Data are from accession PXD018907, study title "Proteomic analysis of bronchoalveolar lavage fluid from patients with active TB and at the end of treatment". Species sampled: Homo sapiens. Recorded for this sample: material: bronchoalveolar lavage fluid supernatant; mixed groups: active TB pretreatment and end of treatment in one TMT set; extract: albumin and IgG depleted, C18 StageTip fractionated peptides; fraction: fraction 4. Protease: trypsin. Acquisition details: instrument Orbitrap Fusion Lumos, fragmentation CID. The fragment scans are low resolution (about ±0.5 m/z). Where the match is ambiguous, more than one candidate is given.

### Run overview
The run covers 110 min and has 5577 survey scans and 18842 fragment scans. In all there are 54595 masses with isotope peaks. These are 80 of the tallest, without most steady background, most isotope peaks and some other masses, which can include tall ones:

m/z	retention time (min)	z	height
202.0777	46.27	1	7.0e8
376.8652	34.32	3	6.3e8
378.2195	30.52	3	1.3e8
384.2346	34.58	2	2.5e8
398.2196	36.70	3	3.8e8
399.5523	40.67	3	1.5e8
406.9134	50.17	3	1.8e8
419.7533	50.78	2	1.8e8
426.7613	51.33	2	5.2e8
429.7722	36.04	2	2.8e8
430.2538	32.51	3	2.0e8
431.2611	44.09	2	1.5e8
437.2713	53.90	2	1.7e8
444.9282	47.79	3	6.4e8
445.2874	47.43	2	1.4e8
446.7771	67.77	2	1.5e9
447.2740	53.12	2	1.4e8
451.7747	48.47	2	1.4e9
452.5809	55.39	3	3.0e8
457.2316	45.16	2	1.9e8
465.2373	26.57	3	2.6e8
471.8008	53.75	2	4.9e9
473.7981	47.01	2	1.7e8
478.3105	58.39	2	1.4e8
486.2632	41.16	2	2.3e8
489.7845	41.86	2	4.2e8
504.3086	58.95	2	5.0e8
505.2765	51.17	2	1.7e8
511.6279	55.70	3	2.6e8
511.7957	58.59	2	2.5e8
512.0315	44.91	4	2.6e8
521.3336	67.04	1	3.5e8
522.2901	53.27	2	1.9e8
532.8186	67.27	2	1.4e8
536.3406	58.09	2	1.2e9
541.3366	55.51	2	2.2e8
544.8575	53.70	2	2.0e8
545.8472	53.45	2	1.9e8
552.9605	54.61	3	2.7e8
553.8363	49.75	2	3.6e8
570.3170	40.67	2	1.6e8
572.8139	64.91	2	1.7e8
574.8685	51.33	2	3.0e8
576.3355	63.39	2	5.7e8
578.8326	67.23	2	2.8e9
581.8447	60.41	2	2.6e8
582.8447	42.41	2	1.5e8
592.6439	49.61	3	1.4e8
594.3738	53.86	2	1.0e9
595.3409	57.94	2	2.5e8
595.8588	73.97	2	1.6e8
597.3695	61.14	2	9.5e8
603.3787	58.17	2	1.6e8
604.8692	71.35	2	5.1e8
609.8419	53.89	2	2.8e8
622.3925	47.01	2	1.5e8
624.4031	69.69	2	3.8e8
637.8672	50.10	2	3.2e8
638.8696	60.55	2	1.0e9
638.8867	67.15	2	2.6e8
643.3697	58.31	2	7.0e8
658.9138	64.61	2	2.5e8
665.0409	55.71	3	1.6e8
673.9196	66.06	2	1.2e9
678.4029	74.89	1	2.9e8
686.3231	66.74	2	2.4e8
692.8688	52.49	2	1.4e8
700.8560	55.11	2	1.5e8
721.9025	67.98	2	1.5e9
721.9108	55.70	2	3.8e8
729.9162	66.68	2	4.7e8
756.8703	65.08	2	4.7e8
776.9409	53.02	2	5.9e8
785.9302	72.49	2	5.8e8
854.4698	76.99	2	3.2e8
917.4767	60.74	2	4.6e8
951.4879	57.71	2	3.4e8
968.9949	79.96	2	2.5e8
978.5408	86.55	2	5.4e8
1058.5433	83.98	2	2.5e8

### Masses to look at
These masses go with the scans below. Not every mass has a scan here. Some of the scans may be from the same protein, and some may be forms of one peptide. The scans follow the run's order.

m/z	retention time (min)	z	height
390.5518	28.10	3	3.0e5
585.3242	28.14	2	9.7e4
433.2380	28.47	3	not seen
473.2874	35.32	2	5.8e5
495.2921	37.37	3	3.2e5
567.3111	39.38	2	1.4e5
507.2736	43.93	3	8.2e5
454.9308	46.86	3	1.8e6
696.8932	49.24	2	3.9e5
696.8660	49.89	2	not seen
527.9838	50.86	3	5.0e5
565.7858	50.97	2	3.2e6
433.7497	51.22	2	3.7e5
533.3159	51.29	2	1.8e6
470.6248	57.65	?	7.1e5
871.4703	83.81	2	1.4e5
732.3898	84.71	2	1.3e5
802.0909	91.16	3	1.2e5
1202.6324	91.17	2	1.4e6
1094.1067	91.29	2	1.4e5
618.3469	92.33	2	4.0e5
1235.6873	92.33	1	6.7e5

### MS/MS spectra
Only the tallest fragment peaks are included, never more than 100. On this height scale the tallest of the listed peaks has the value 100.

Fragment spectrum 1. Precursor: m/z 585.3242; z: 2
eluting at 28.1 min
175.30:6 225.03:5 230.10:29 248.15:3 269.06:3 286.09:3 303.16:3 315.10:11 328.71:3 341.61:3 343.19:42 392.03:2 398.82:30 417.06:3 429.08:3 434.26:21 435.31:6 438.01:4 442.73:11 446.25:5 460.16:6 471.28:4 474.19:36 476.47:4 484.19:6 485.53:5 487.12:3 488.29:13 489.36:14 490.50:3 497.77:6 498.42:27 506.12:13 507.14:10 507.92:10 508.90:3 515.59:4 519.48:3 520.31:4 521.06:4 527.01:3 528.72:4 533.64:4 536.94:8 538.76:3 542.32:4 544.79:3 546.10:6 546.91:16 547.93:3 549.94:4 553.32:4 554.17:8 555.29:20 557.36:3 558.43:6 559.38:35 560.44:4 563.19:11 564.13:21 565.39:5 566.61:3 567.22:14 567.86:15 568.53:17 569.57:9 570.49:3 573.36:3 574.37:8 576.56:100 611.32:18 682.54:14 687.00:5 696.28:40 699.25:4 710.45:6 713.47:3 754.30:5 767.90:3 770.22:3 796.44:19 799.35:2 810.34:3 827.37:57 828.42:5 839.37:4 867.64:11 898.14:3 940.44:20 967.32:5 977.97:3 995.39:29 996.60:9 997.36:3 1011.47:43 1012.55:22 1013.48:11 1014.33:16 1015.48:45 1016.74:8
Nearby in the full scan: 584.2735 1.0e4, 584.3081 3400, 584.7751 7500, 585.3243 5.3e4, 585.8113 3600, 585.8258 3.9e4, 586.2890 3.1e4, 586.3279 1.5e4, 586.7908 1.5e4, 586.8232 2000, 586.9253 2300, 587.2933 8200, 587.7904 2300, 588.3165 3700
Match: [TMT6plex]-LMHANAQR, very high, 99%
Marked peaks: 286.09 is y2-NH3, 303.16 is y2, 315.10 is a1, 343.19 is b1, 398.82 is b5^2, 434.26 is b6^2, 446.25 is a2, 474.19 is b2, 488.29 is y4, 498.42 is b7^2, 559.38 is y5, 560.44 is y5 iso1, 576.56 is parent-H2O^2, 611.32 is b3, 696.28 is y6, 796.44 is b5, 810.34 is y7-NH3, 827.37 is y7, 828.42 is y7 iso1, 995.39 is b7

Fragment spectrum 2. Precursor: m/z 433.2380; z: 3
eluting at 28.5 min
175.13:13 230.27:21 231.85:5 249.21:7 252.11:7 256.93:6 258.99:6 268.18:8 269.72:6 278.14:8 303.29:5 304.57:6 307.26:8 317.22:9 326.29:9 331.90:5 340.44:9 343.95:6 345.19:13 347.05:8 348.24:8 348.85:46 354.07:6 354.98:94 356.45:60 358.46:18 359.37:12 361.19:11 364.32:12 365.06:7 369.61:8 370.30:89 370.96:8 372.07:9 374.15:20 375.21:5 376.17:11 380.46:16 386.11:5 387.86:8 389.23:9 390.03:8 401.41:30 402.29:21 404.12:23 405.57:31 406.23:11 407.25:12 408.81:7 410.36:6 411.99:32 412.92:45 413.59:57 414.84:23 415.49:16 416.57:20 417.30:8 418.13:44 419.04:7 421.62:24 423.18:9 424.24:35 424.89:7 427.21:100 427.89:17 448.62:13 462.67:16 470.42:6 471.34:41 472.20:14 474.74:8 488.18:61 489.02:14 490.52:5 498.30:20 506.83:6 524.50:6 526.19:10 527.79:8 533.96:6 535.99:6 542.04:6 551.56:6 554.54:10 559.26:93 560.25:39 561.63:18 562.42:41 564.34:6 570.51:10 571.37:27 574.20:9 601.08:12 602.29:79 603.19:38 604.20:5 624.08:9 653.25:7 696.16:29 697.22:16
Against scan 1, this peptide measures about 128.06 Da heavier. The peaks in common include scan 1's y4 and y5. Moved by the same mass, divided by the ion's charge: that scan's b1 to 471.34 (b2 here), b2 to 602.29 (b3 here), b5^2 to 462.67 (b6^2 here), b6^2 to 498.30 (b7^2 here), b7^2 to 562.42 (b8^2 here).
Match: [TMT6plex]-QLMHANAQR, very high, 99%
Marked peaks: 175.13 is y1, 348.85 is y6^2, 370.30 is b4^2, 374.15 is y3, 375.21 is y3 iso1, 405.57 is b5^2, 427.21 is parent-H2O^3, 462.67 is b6^2, 471.34 is b2, 472.20 is b2 iso1, 488.18 is y4, 489.02 is y4 iso1, 498.30 is b7^2, 559.26 is y5, 560.25 is y5 iso1, 562.42 is b8^2, 602.29 is b3, 603.19 is b3 iso1

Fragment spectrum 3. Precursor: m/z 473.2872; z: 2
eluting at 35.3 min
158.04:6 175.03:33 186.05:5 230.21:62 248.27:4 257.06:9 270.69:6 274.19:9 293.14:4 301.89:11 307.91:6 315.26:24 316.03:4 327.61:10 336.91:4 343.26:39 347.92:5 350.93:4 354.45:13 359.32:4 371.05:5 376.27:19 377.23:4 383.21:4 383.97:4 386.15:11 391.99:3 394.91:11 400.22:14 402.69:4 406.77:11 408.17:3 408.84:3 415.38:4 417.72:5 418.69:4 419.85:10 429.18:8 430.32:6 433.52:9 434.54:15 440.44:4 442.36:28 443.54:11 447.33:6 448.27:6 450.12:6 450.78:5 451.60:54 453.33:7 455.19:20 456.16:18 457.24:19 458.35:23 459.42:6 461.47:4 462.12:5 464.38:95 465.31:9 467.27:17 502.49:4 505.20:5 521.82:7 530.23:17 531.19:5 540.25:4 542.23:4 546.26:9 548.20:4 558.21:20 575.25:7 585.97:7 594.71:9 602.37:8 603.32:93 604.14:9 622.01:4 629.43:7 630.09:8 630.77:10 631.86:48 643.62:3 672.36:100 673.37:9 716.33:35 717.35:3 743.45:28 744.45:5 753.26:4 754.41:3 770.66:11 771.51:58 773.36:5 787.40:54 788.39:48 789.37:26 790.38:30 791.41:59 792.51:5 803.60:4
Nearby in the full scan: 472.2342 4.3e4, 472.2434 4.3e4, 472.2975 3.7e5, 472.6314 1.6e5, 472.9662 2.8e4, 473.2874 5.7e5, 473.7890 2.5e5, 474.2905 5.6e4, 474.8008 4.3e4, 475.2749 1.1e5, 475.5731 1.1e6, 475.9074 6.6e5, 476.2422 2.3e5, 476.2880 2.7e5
Match: [TMT6plex]-IGGTNVR, very high, 98%
Marked peaks: 158.04 is y1-NH3, 175.03 is y1, 274.19 is y2, 315.26 is a1, 343.26 is b1, 400.22 is b2, 429.18 is a3, 457.24 is b3, 464.38 is parent-H2O^2, 540.25 is b4-H2O, 546.26 is y5, 558.21 is b4, 603.32 is y6, 604.14 is y6 iso1, 672.36 is b5, 673.37 is b5 iso1, 743.45 is a6, 771.51 is b6

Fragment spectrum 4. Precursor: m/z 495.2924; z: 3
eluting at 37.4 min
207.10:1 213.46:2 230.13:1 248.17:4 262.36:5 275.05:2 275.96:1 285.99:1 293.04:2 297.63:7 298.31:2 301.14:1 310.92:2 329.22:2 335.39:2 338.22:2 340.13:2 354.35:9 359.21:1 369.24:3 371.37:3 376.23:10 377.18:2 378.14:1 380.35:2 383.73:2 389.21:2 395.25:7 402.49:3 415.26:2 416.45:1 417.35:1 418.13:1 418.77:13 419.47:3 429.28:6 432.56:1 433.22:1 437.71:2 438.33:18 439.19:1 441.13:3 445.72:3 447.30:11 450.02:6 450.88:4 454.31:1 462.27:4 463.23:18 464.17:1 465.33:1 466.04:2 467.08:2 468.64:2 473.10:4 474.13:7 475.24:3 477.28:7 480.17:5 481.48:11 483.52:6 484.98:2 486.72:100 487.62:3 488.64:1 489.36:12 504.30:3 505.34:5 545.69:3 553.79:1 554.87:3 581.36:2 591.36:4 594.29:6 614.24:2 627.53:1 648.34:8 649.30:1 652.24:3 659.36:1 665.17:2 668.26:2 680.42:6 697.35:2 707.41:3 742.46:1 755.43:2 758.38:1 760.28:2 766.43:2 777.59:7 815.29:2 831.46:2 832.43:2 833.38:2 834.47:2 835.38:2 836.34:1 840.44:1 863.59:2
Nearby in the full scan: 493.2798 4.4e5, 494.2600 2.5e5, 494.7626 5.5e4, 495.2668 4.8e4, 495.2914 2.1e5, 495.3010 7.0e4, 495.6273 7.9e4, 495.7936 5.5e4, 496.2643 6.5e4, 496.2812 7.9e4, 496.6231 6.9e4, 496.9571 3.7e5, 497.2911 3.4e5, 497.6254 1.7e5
Match: [TMT6plex]-NHLIEGSQK[TMT6plex], very high, 99%
Marked peaks: 354.35 is b4^2, 376.23 is y1, 377.18 is y1 iso1, 389.21 is y5^2, 418.77 is b5^2, 438.33 is b6-H2O^2, 445.72 is y6^2, 447.30 is b6^2, 463.23 is b2-H2O, 464.17 is b2-H2O iso1, 489.36 is parent-H2O^3, 504.30 is y2, 591.36 is y3, 594.29 is b3, 648.34 is y4, 649.30 is y4 iso1, 707.41 is b4

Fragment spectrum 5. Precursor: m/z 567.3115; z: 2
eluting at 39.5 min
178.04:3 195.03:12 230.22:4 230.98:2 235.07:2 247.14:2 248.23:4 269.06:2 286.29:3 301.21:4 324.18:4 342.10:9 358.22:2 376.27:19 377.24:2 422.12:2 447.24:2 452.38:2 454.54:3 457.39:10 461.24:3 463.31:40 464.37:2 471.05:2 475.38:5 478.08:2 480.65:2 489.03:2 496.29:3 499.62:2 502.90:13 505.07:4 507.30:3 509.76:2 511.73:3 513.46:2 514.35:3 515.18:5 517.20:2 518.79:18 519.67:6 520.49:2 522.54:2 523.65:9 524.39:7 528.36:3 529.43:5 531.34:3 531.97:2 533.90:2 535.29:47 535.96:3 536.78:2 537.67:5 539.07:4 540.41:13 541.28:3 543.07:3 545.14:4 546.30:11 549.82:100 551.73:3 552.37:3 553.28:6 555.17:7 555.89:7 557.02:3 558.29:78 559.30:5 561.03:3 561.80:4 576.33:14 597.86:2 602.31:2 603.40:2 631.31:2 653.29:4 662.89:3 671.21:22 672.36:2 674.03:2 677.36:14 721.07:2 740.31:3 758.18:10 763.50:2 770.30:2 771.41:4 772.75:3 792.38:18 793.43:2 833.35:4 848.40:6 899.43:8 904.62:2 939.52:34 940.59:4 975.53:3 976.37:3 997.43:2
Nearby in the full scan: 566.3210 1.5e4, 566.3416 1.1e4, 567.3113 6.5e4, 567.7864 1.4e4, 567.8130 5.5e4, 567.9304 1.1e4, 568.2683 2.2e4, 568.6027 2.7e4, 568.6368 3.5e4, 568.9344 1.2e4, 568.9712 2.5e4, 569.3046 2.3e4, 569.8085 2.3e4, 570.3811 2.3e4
Match: GHFDTLSK[TMT6plex], very high, 99%
Marked peaks: 195.03 is b2, 324.18 is b3-H2O, 342.10 is b3, 376.27 is y1, 377.24 is y1 iso1, 463.31 is y2, 464.37 is y2 iso1, 558.29 is parent-H2O^2, 576.33 is y3, 653.29 is b6-H2O, 671.21 is b6, 672.36 is b6 iso1, 677.36 is y4, 740.31 is b7-H2O, 758.18 is b7, 792.38 is y5, 793.43 is y5 iso1, 939.52 is y6, 940.59 is y6 iso1

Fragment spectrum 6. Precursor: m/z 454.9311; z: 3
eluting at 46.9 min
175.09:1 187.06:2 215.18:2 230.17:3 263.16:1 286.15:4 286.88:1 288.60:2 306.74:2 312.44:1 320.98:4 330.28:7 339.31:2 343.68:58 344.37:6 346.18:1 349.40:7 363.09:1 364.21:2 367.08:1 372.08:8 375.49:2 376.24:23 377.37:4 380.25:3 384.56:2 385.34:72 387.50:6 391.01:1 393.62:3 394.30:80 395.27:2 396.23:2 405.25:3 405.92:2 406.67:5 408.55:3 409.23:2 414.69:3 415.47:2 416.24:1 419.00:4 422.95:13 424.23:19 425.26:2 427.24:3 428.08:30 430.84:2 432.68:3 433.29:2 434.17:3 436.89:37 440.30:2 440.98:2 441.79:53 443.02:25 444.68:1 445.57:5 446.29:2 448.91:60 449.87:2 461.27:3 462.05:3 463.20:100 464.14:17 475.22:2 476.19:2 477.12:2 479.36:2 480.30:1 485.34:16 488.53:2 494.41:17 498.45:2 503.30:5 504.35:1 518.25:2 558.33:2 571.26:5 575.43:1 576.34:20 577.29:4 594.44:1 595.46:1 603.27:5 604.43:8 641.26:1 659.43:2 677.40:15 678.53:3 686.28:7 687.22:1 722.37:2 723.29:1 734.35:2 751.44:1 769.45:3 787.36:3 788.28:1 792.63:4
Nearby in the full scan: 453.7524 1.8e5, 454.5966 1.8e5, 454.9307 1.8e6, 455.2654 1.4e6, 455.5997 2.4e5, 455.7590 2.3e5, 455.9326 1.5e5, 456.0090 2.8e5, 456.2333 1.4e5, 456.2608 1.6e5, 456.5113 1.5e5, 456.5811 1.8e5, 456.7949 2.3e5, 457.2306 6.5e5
Compared with scan 5, this peptide measures about 229.16 Da heavier. The peaks in common include scan 5's y1, y2, y3 and y4. Moved by the same mass: that scan's b2 to 424.23, b3 to 571.26.
Match: [TMT6plex]-GHFDTLSK[TMT6plex], very high, 99%
Marked peaks: 343.68 is b4^2, 376.24 is y1, 377.37 is y1 iso1, 385.34 is b5-H2O^2, 394.30 is b5^2, 424.23 is b2, 425.26 is b2 iso1, 441.79 is b6-H2O^2, 448.91 is parent-H2O^3, 463.20 is y2, 464.14 is y2 iso1, 485.34 is b7-H2O^2, 494.41 is b7^2, 571.26 is b3, 576.34 is y3, 577.29 is y3 iso1, 677.40 is y4, 678.53 is y4 iso1, 686.28 is b4, 687.22 is b4 iso1, 787.36 is b5, 788.28 is b5 iso1

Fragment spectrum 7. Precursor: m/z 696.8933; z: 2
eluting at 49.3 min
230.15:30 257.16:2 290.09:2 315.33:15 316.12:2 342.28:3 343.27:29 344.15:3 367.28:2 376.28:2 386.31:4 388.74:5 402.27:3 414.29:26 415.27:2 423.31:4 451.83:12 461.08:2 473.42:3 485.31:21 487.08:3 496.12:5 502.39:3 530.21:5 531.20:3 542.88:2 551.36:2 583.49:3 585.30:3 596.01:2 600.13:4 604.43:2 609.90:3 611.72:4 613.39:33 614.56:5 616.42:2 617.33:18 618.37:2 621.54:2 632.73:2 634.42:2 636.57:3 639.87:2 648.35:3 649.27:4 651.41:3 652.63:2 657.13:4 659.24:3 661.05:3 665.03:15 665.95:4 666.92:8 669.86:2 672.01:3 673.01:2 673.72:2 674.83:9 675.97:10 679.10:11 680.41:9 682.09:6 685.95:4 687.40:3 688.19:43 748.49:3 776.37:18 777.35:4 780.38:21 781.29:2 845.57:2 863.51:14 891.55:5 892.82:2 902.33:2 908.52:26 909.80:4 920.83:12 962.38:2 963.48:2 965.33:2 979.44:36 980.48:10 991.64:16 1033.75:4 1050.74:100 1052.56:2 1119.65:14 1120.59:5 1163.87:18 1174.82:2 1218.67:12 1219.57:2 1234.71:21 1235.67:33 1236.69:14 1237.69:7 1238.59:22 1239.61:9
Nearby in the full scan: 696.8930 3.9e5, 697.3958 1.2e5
Match: [TMT6plex]-IAAQYSGAQVR, very high, 99%
Marked peaks: 315.33 is a1, 343.27 is b1, 386.31 is a2, 402.27 is y3, 414.29 is b2, 415.27 is b2 iso1, 473.42 is y4, 485.31 is b3, 530.21 is y5, 585.30 is a4, 613.39 is b4, 614.56 is b4 iso1, 617.33 is y6, 618.37 is y6 iso1, 688.19 is parent-H2O^2, 748.49 is a5, 776.37 is b5, 777.35 is b5 iso1, 780.38 is y7, 781.29 is y7 iso1, 863.51 is b6, 908.52 is y8, 979.44 is y9, 980.48 is y9 iso1, 991.64 is b8, 1050.74 is y10, 1119.65 is b9, 1120.59 is b9 iso1, 1218.67 is b10, 1219.57 is b10 iso1

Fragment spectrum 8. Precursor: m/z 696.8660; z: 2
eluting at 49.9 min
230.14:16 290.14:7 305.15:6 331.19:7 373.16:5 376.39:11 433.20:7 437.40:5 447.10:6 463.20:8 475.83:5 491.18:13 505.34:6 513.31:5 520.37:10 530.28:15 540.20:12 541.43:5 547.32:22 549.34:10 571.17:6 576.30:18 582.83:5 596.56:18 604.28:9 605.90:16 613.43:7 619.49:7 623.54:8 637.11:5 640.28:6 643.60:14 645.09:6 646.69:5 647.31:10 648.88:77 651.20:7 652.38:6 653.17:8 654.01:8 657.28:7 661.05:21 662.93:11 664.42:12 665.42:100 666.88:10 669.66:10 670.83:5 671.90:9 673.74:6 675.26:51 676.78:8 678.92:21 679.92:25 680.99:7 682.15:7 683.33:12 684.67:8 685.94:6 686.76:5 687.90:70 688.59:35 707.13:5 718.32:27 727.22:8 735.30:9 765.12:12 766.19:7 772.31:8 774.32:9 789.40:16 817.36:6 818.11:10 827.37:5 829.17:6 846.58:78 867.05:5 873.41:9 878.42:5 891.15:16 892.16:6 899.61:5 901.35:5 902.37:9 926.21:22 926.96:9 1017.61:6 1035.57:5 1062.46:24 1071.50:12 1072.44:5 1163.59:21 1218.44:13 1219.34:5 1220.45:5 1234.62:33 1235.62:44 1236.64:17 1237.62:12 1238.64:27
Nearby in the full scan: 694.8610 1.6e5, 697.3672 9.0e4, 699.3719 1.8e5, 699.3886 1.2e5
Match: [TMT6plex]-TC[Carbamidomethyl]INQPQFR, very high, 99%
Marked peaks: 305.15 is y2-NH3, 331.19 is b1, 433.20 is y3-NH3, 463.20 is a2, 491.18 is b2, 530.28 is y4-NH3, 547.32 is y4, 576.30 is a3, 604.28 is b3, 657.28 is y5-H2O, 675.26 is y5, 687.90 is parent-H2O^2, 718.32 is b4, 772.31 is y6-NH3, 789.40 is y6, 846.58 is b5, 902.37 is y7, 1062.46 is y8, 1071.50 is b7, 1072.44 is b7 iso1, 1218.44 is b8, 1219.34 is b8 iso1

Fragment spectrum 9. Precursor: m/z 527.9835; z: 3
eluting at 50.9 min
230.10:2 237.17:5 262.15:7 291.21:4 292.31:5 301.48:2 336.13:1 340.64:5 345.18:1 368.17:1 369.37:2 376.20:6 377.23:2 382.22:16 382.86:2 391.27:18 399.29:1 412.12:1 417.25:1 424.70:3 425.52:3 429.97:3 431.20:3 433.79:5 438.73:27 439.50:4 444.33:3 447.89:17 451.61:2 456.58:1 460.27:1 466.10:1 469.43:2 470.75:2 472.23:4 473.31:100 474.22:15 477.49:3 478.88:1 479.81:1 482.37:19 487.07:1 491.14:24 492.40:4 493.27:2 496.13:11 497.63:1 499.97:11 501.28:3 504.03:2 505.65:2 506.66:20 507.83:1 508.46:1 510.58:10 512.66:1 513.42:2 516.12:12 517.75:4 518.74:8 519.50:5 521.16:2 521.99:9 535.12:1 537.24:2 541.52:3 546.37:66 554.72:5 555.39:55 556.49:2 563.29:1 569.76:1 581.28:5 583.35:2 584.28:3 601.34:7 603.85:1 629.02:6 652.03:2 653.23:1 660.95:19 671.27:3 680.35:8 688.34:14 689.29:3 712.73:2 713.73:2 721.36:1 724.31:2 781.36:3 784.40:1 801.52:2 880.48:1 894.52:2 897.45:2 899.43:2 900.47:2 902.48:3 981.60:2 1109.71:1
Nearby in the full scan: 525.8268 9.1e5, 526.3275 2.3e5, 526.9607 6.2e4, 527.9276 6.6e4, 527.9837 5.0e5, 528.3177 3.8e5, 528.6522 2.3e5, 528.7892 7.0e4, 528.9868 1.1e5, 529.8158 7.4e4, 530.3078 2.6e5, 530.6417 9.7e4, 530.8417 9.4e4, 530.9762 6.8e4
Match: [TMT6plex]-VN[Deamidated]HVTLSQPK[TMT6plex], very high, 98%
Marked peaks: 237.17 is y2^2, 291.21 is b3^2, 340.64 is b4^2, 376.20 is y1, 377.23 is y1 iso1, 382.22 is b5-H2O^2, 391.27 is b5^2, 438.73 is b6-H2O^2, 444.33 is b2, 447.89 is b6^2, 473.31 is y2, 474.22 is y2 iso1, 482.37 is b7-H2O^2, 491.14 is b7^2, 501.28 is y7^2, 521.99 is parent-H2O^3, 546.37 is b8-H2O^2, 555.39 is b8^2, 581.28 is b3, 584.28 is y3-NH3, 601.34 is y3, 680.35 is b4, 688.34 is y4, 689.29 is y4 iso1, 781.36 is b5, 801.52 is y5, 894.52 is b6, 902.48 is y6

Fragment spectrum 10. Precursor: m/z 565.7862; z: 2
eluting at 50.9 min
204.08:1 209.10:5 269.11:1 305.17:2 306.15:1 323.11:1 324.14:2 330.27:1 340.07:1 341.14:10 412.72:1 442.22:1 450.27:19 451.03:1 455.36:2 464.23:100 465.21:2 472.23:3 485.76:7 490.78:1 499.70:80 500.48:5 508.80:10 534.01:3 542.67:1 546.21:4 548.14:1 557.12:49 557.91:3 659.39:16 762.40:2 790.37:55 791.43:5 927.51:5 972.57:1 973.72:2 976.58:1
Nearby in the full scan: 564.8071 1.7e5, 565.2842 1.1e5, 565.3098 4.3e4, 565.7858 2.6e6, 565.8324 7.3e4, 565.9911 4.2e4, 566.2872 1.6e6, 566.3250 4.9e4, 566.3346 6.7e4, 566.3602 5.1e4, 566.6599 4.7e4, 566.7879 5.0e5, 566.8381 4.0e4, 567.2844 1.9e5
Match: [TMT6plex]-GMQLMHAN, very high, 99%
Marked peaks: 204.08 is y2, 341.14 is y3, 464.23 is b6^2, 472.23 is y4, 499.70 is b7^2, 546.21 is b3, 557.12 is parent-H2O^2, 659.39 is b4, 790.37 is b5, 791.43 is b5 iso1, 927.51 is b6

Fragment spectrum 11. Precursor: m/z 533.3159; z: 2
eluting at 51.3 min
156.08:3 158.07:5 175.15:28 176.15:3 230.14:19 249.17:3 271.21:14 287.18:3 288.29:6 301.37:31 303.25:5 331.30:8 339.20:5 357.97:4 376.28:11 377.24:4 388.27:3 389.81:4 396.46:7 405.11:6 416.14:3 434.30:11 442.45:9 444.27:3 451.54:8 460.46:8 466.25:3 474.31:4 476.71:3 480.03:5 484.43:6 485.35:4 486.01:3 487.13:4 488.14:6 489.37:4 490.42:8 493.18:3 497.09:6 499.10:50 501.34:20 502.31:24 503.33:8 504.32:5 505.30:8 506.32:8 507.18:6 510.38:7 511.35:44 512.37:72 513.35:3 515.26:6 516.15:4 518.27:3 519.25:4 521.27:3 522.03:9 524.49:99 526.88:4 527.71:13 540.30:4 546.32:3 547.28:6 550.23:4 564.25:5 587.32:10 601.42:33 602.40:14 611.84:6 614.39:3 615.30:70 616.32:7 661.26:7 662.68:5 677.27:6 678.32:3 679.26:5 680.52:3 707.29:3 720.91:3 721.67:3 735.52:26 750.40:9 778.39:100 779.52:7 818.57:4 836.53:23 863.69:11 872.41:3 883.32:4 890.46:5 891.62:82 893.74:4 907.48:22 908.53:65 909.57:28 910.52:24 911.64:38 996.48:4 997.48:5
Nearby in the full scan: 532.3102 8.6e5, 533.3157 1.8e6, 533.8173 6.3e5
Match: [TMT6plex]-TGNLYLR, high, 95%
Marked peaks: 158.07 is y1-NH3, 175.15 is y1, 271.21 is y2-NH3, 288.29 is y2, 303.25 is a1, 331.30 is b1, 388.27 is b2, 434.30 is y3-NH3, 451.54 is y3, 474.31 is a3, 484.43 is b3-H2O, 502.31 is b3, 503.33 is b3 iso1, 524.49 is parent-H2O^2, 615.30 is b4, 616.32 is b4 iso1, 735.52 is y6, 778.39 is b5, 779.52 is b5 iso1, 891.62 is b6

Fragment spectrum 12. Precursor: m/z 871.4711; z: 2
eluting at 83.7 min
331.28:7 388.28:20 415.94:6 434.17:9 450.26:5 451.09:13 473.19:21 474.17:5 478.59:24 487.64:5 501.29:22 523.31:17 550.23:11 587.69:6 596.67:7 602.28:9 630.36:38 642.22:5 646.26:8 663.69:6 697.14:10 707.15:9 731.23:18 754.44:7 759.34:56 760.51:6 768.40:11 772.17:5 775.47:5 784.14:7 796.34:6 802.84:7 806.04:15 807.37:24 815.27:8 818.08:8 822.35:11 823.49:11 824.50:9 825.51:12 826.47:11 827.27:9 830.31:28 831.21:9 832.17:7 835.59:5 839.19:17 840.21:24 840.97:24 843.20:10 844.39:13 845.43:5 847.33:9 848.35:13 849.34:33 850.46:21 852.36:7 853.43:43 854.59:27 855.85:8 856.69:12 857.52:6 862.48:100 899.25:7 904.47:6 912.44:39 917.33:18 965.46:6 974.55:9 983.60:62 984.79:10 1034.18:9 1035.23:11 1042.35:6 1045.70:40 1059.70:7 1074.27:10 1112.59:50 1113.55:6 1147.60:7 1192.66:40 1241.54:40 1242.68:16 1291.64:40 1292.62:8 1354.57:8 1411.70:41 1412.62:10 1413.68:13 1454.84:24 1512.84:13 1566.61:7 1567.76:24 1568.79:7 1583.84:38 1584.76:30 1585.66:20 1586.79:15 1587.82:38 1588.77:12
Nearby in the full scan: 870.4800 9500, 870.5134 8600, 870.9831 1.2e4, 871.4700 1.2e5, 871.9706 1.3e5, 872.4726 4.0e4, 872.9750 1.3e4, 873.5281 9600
Match: [TMT6plex]-TGIEEASGAFVYLR, very high, 99%
Marked peaks: 331.28 is b1, 388.28 is b2, 434.17 is y3-NH3, 501.29 is b3, 550.23 is y4, 602.28 is a4, 630.36 is b4, 759.34 is b5, 760.51 is b5 iso1, 768.40 is y6, 825.51 is y7, 830.31 is b6, 831.21 is b6 iso1, 862.48 is parent-H2O^2, 912.44 is y8, 917.33 is b7, 965.46 is y9-H2O, 974.55 is b8, 983.60 is y9, 984.79 is y9 iso1, 1045.70 is b9, 1112.59 is y10, 1113.55 is y10 iso1, 1192.66 is b10, 1241.54 is y11, 1242.68 is y11 iso1, 1291.64 is b11, 1292.62 is b11 iso1, 1354.57 is y12, 1411.70 is y13, 1412.62 is y13 iso1, 1454.84 is b12, 1567.76 is b13, 1568.79 is b13 iso1

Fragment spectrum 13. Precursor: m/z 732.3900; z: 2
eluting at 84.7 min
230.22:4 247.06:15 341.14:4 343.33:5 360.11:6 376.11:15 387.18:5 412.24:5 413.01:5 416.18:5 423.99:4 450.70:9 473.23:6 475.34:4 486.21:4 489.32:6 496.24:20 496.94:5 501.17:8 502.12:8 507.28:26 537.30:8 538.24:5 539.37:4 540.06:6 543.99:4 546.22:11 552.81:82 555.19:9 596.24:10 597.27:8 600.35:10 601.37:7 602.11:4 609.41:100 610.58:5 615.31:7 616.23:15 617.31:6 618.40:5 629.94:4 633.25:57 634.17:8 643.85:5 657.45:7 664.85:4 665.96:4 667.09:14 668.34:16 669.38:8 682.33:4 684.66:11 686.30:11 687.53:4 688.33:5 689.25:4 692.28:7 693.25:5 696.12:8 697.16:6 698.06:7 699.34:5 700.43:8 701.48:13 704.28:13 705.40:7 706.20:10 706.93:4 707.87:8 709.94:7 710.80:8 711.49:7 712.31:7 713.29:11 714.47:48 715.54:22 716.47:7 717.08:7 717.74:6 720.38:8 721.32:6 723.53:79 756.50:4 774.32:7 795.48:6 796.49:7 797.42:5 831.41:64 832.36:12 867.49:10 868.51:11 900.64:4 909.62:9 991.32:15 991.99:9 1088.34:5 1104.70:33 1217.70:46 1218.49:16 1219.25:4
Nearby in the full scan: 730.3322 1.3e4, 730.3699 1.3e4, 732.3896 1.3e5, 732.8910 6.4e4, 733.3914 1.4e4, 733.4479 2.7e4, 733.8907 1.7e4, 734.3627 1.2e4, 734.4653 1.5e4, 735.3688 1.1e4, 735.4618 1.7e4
Match: [TMT6plex]-SGTASVVC[Carbamidomethyl]LLNN, very high, 99%
Marked peaks: 247.06 is y2, 360.11 is y3, 473.23 is y4, 475.34 is b3, 546.22 is b4, 616.23 is y5-NH3 or b5-NH3, 633.25 is y5 or b5, 723.53 is parent-H2O^2, 831.41 is y7, 832.36 is y7 iso1, 991.32 is b8, 1104.70 is b9, 1217.70 is b10

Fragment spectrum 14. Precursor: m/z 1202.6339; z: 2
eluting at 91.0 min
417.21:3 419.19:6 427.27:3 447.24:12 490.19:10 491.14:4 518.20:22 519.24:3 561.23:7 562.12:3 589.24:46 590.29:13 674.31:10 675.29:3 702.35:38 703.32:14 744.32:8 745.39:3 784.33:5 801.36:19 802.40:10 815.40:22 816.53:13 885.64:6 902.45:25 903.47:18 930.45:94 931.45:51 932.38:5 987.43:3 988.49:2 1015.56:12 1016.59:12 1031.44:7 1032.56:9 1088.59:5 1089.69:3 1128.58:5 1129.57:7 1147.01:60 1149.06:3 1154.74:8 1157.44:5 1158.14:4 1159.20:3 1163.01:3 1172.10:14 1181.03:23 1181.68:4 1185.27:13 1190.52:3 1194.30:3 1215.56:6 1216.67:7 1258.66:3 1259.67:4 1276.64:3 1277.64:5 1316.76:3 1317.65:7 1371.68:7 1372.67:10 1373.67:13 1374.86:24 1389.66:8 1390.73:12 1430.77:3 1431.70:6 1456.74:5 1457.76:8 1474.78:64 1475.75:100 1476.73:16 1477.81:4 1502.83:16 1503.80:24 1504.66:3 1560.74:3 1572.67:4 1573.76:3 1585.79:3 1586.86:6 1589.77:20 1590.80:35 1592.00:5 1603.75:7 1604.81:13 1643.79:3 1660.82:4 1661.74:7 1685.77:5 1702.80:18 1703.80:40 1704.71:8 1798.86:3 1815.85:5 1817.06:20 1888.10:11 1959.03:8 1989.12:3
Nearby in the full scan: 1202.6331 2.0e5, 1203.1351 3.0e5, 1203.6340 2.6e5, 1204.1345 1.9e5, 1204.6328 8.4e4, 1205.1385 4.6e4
Match: [TMT6plex]-GC[Carbamidomethyl]AAILDTGTSLITGPTEEIR, very high, 99%
Marked peaks: 417.21 is y3, 419.19 is a2, 447.24 is b2, 490.19 is a3, 518.20 is b3, 519.24 is b3 iso1, 561.23 is a4, 589.24 is b4, 590.29 is b4 iso1, 674.31 is a5, 702.35 is b5, 703.32 is b5 iso1, 744.32 is y6, 745.39 is y6 iso1, 784.33 is y7-NH3, 801.36 is y7, 802.40 is y7 iso1, 815.40 is b6, 816.53 is b6 iso1, 902.45 is y8, 903.47 is y8 iso1, 930.45 is b7, 931.45 is b7 iso1, 1015.56 is y9, 1031.44 is b8, 1088.59 is b9, 1089.69 is b9 iso1, 1128.58 is y10, 1215.56 is y11, 1258.66 is b11-H2O, 1276.64 is b11, 1316.76 is y12, 1371.68 is b12-H2O, 1373.67 is y13, 1389.66 is b12, 1456.74 is y14-H2O, 1457.76 is y14-NH3, 1474.78 is y14, 1502.83 is b13, 1572.67 is y15-NH3, 1573.76 is y15-NH3 iso1, 1585.79 is b14-H2O, 1589.77 is y15, 1603.75 is b14, 1660.82 is b15, 1685.77 is y16-NH3, 1702.80 is y16, 1798.86 is y17-NH3, 1815.85 is y17

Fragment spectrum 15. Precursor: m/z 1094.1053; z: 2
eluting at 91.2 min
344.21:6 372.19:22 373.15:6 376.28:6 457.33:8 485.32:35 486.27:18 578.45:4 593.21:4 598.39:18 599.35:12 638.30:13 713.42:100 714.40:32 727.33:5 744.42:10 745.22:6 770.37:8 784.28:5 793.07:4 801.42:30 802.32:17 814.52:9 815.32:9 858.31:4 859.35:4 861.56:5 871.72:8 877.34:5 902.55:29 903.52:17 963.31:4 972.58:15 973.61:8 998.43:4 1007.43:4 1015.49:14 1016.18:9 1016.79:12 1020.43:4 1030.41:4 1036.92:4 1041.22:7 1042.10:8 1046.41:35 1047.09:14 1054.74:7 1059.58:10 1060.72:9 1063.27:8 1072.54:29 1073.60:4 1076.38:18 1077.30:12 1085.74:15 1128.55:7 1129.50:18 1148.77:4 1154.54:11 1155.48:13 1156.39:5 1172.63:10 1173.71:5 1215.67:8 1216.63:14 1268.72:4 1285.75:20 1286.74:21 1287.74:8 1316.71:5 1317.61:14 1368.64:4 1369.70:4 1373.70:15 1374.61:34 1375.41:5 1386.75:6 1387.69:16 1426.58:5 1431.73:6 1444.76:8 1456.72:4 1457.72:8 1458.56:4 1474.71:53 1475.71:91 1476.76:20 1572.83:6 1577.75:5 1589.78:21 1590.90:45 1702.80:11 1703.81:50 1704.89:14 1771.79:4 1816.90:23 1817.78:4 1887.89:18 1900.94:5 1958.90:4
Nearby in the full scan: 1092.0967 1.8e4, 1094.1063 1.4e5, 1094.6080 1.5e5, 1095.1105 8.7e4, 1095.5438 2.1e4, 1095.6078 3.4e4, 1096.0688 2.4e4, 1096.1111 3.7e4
Against scan 14, this peptide measures about 217.06 Da lighter. Shared peaks include scan 14's y9, y10, y11, y12, y13, y14, y15 and y16. Shifted by that mass: that scan's b4 to 372.19 (b2 here), b5 to 485.32 (b3 here), b6 to 598.39 (b4 here), b7 to 713.42 (b5 here), b8 to 814.52 (b6 here).
Match: [TMT6plex]-AAILDTGTSLITGPTEEIR, very high, 99%
Marked peaks: 344.21 is a2, 372.19 is b2, 373.15 is b2 iso1, 457.33 is a3, 485.32 is b3, 598.39 is b4, 713.42 is b5, 714.40 is b5 iso1, 727.33 is y6-NH3, 744.42 is y6, 784.28 is y7-NH3, 801.42 is y7, 802.32 is y7 iso1, 814.52 is b6, 902.55 is y8, 903.52 is y8 iso1, 972.58 is b8, 973.61 is b8 iso1, 998.43 is y9-NH3, 1015.49 is y9, 1059.58 is b9, 1128.55 is y10, 1172.63 is b10, 1173.71 is b10 iso1, 1215.67 is y11, 1268.72 is b11-NH3, 1285.75 is b11, 1286.74 is b11 iso1, 1316.71 is y12, 1373.70 is y13, 1386.75 is b12, 1456.72 is y14-H2O, 1457.72 is y14-NH3, 1458.56 is y14-NH3 iso1, 1474.71 is y14, 1572.83 is y15-NH3, 1589.78 is y15, 1702.80 is y16

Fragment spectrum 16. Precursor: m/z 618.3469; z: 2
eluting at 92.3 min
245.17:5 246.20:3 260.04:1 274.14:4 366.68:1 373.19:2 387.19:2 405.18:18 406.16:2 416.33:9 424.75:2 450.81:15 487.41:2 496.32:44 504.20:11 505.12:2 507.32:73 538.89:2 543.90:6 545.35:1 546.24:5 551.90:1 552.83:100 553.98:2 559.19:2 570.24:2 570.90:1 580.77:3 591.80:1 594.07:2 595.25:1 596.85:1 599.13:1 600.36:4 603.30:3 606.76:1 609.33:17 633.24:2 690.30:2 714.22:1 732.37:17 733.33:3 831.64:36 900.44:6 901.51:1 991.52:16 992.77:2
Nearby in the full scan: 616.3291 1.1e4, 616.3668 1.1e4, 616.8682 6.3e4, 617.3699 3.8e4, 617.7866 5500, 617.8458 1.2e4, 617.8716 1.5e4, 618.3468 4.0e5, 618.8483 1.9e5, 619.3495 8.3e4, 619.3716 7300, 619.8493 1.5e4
Compared with scan 13, the neutral mass is about 228.09 Da lighter. The peaks in common include scan 13's b4 and b8. Shifted by that mass: that scan's y4 to 245.17 (y2 here), y7 to 603.30 (y5 here).
Match: [TMT6plex]-SGTASVVC[Carbamidomethyl]LL, very high, 99%
Marked peaks: 245.17 is y2, 405.18 is y3, 406.16 is y3 iso1, 504.20 is y4, 505.12 is y4 iso1, 546.24 is b4, 603.30 is y5, 609.33 is parent-H2O^2, 690.30 is y6, 732.37 is b6, 733.33 is b6 iso1, 831.64 is b7, 991.52 is b8

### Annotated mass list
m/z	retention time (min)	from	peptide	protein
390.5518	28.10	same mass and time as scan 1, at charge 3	[TMT6plex]-LMHANAQR	IFI30
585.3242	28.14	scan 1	[TMT6plex]-LMHANAQR	IFI30
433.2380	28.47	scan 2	[TMT6plex]-QLMHANAQR	IFI30
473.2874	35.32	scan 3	[TMT6plex]-IGGTNVR	EIF4A1 (or a close relative)
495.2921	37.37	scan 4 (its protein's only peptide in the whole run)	[TMT6plex]-NHLIEGSQK[TMT6plex]	SCGB3A1 (rests on one peptide)
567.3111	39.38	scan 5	GHFDTLSK[TMT6plex]	S100A12
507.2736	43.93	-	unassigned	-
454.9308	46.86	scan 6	[TMT6plex]-GHFDTLSK[TMT6plex]	S100A12
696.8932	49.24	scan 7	[TMT6plex]-IAAQYSGAQVR	EEF1G
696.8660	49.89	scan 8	[TMT6plex]-TC[Carbamidomethyl]INQPQFR	EEF1G
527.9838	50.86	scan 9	[TMT6plex]-VN[Deamidated]HVTLSQPK[TMT6plex]	B2M
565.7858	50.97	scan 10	[TMT6plex]-GMQLMHAN	IFI30
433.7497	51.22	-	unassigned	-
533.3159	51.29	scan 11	[TMT6plex]-TGNLYLR	IFI30
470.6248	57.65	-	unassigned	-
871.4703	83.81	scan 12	[TMT6plex]-TGIEEASGAFVYLR	PTPN6
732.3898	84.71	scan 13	[TMT6plex]-SGTASVVC[Carbamidomethyl]LLNN	Immunoglobulin kappa light chain (P0DOX7) (or a close relative)
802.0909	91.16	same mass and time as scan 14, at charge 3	[TMT6plex]-GC[Carbamidomethyl]AAILDTGTSLITGPTEEIR	NAPSA
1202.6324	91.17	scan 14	[TMT6plex]-GC[Carbamidomethyl]AAILDTGTSLITGPTEEIR	NAPSA
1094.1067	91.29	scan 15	[TMT6plex]-AAILDTGTSLITGPTEEIR	NAPSA
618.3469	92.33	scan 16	[TMT6plex]-SGTASVVC[Carbamidomethyl]LL	Immunoglobulin kappa light chain (P0DOX7) (or a close relative)
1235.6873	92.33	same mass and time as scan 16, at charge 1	[TMT6plex]-SGTASVVC[Carbamidomethyl]LL	Immunoglobulin kappa light chain (P0DOX7) (or a close relative)

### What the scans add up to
- Scans 1, 2, 10 and 11: 4 peptides of Gamma-interferon-inducible lysosomal thiol reductase (IFI30, P13284). These scans cover residues 45-51 and 184-194 of its 250 residues.
- Scans 7 and 8: 2 peptides of Elongation factor 1-gamma (EEF1G, P26641). These scans cover residues 20-30 and 193-201 of its 437 residues.
- Scans 13 and 16: 2 peptides of Immunoglobulin kappa light chain (P0DOX7). These scans cover residues 127-138 of its 214 residues. Each could also come from a close relative.
- Scans 14 and 15: 2 peptides of Napsin-A (NAPSA, O96009). These scans cover residues 277-297 of its 420 residues.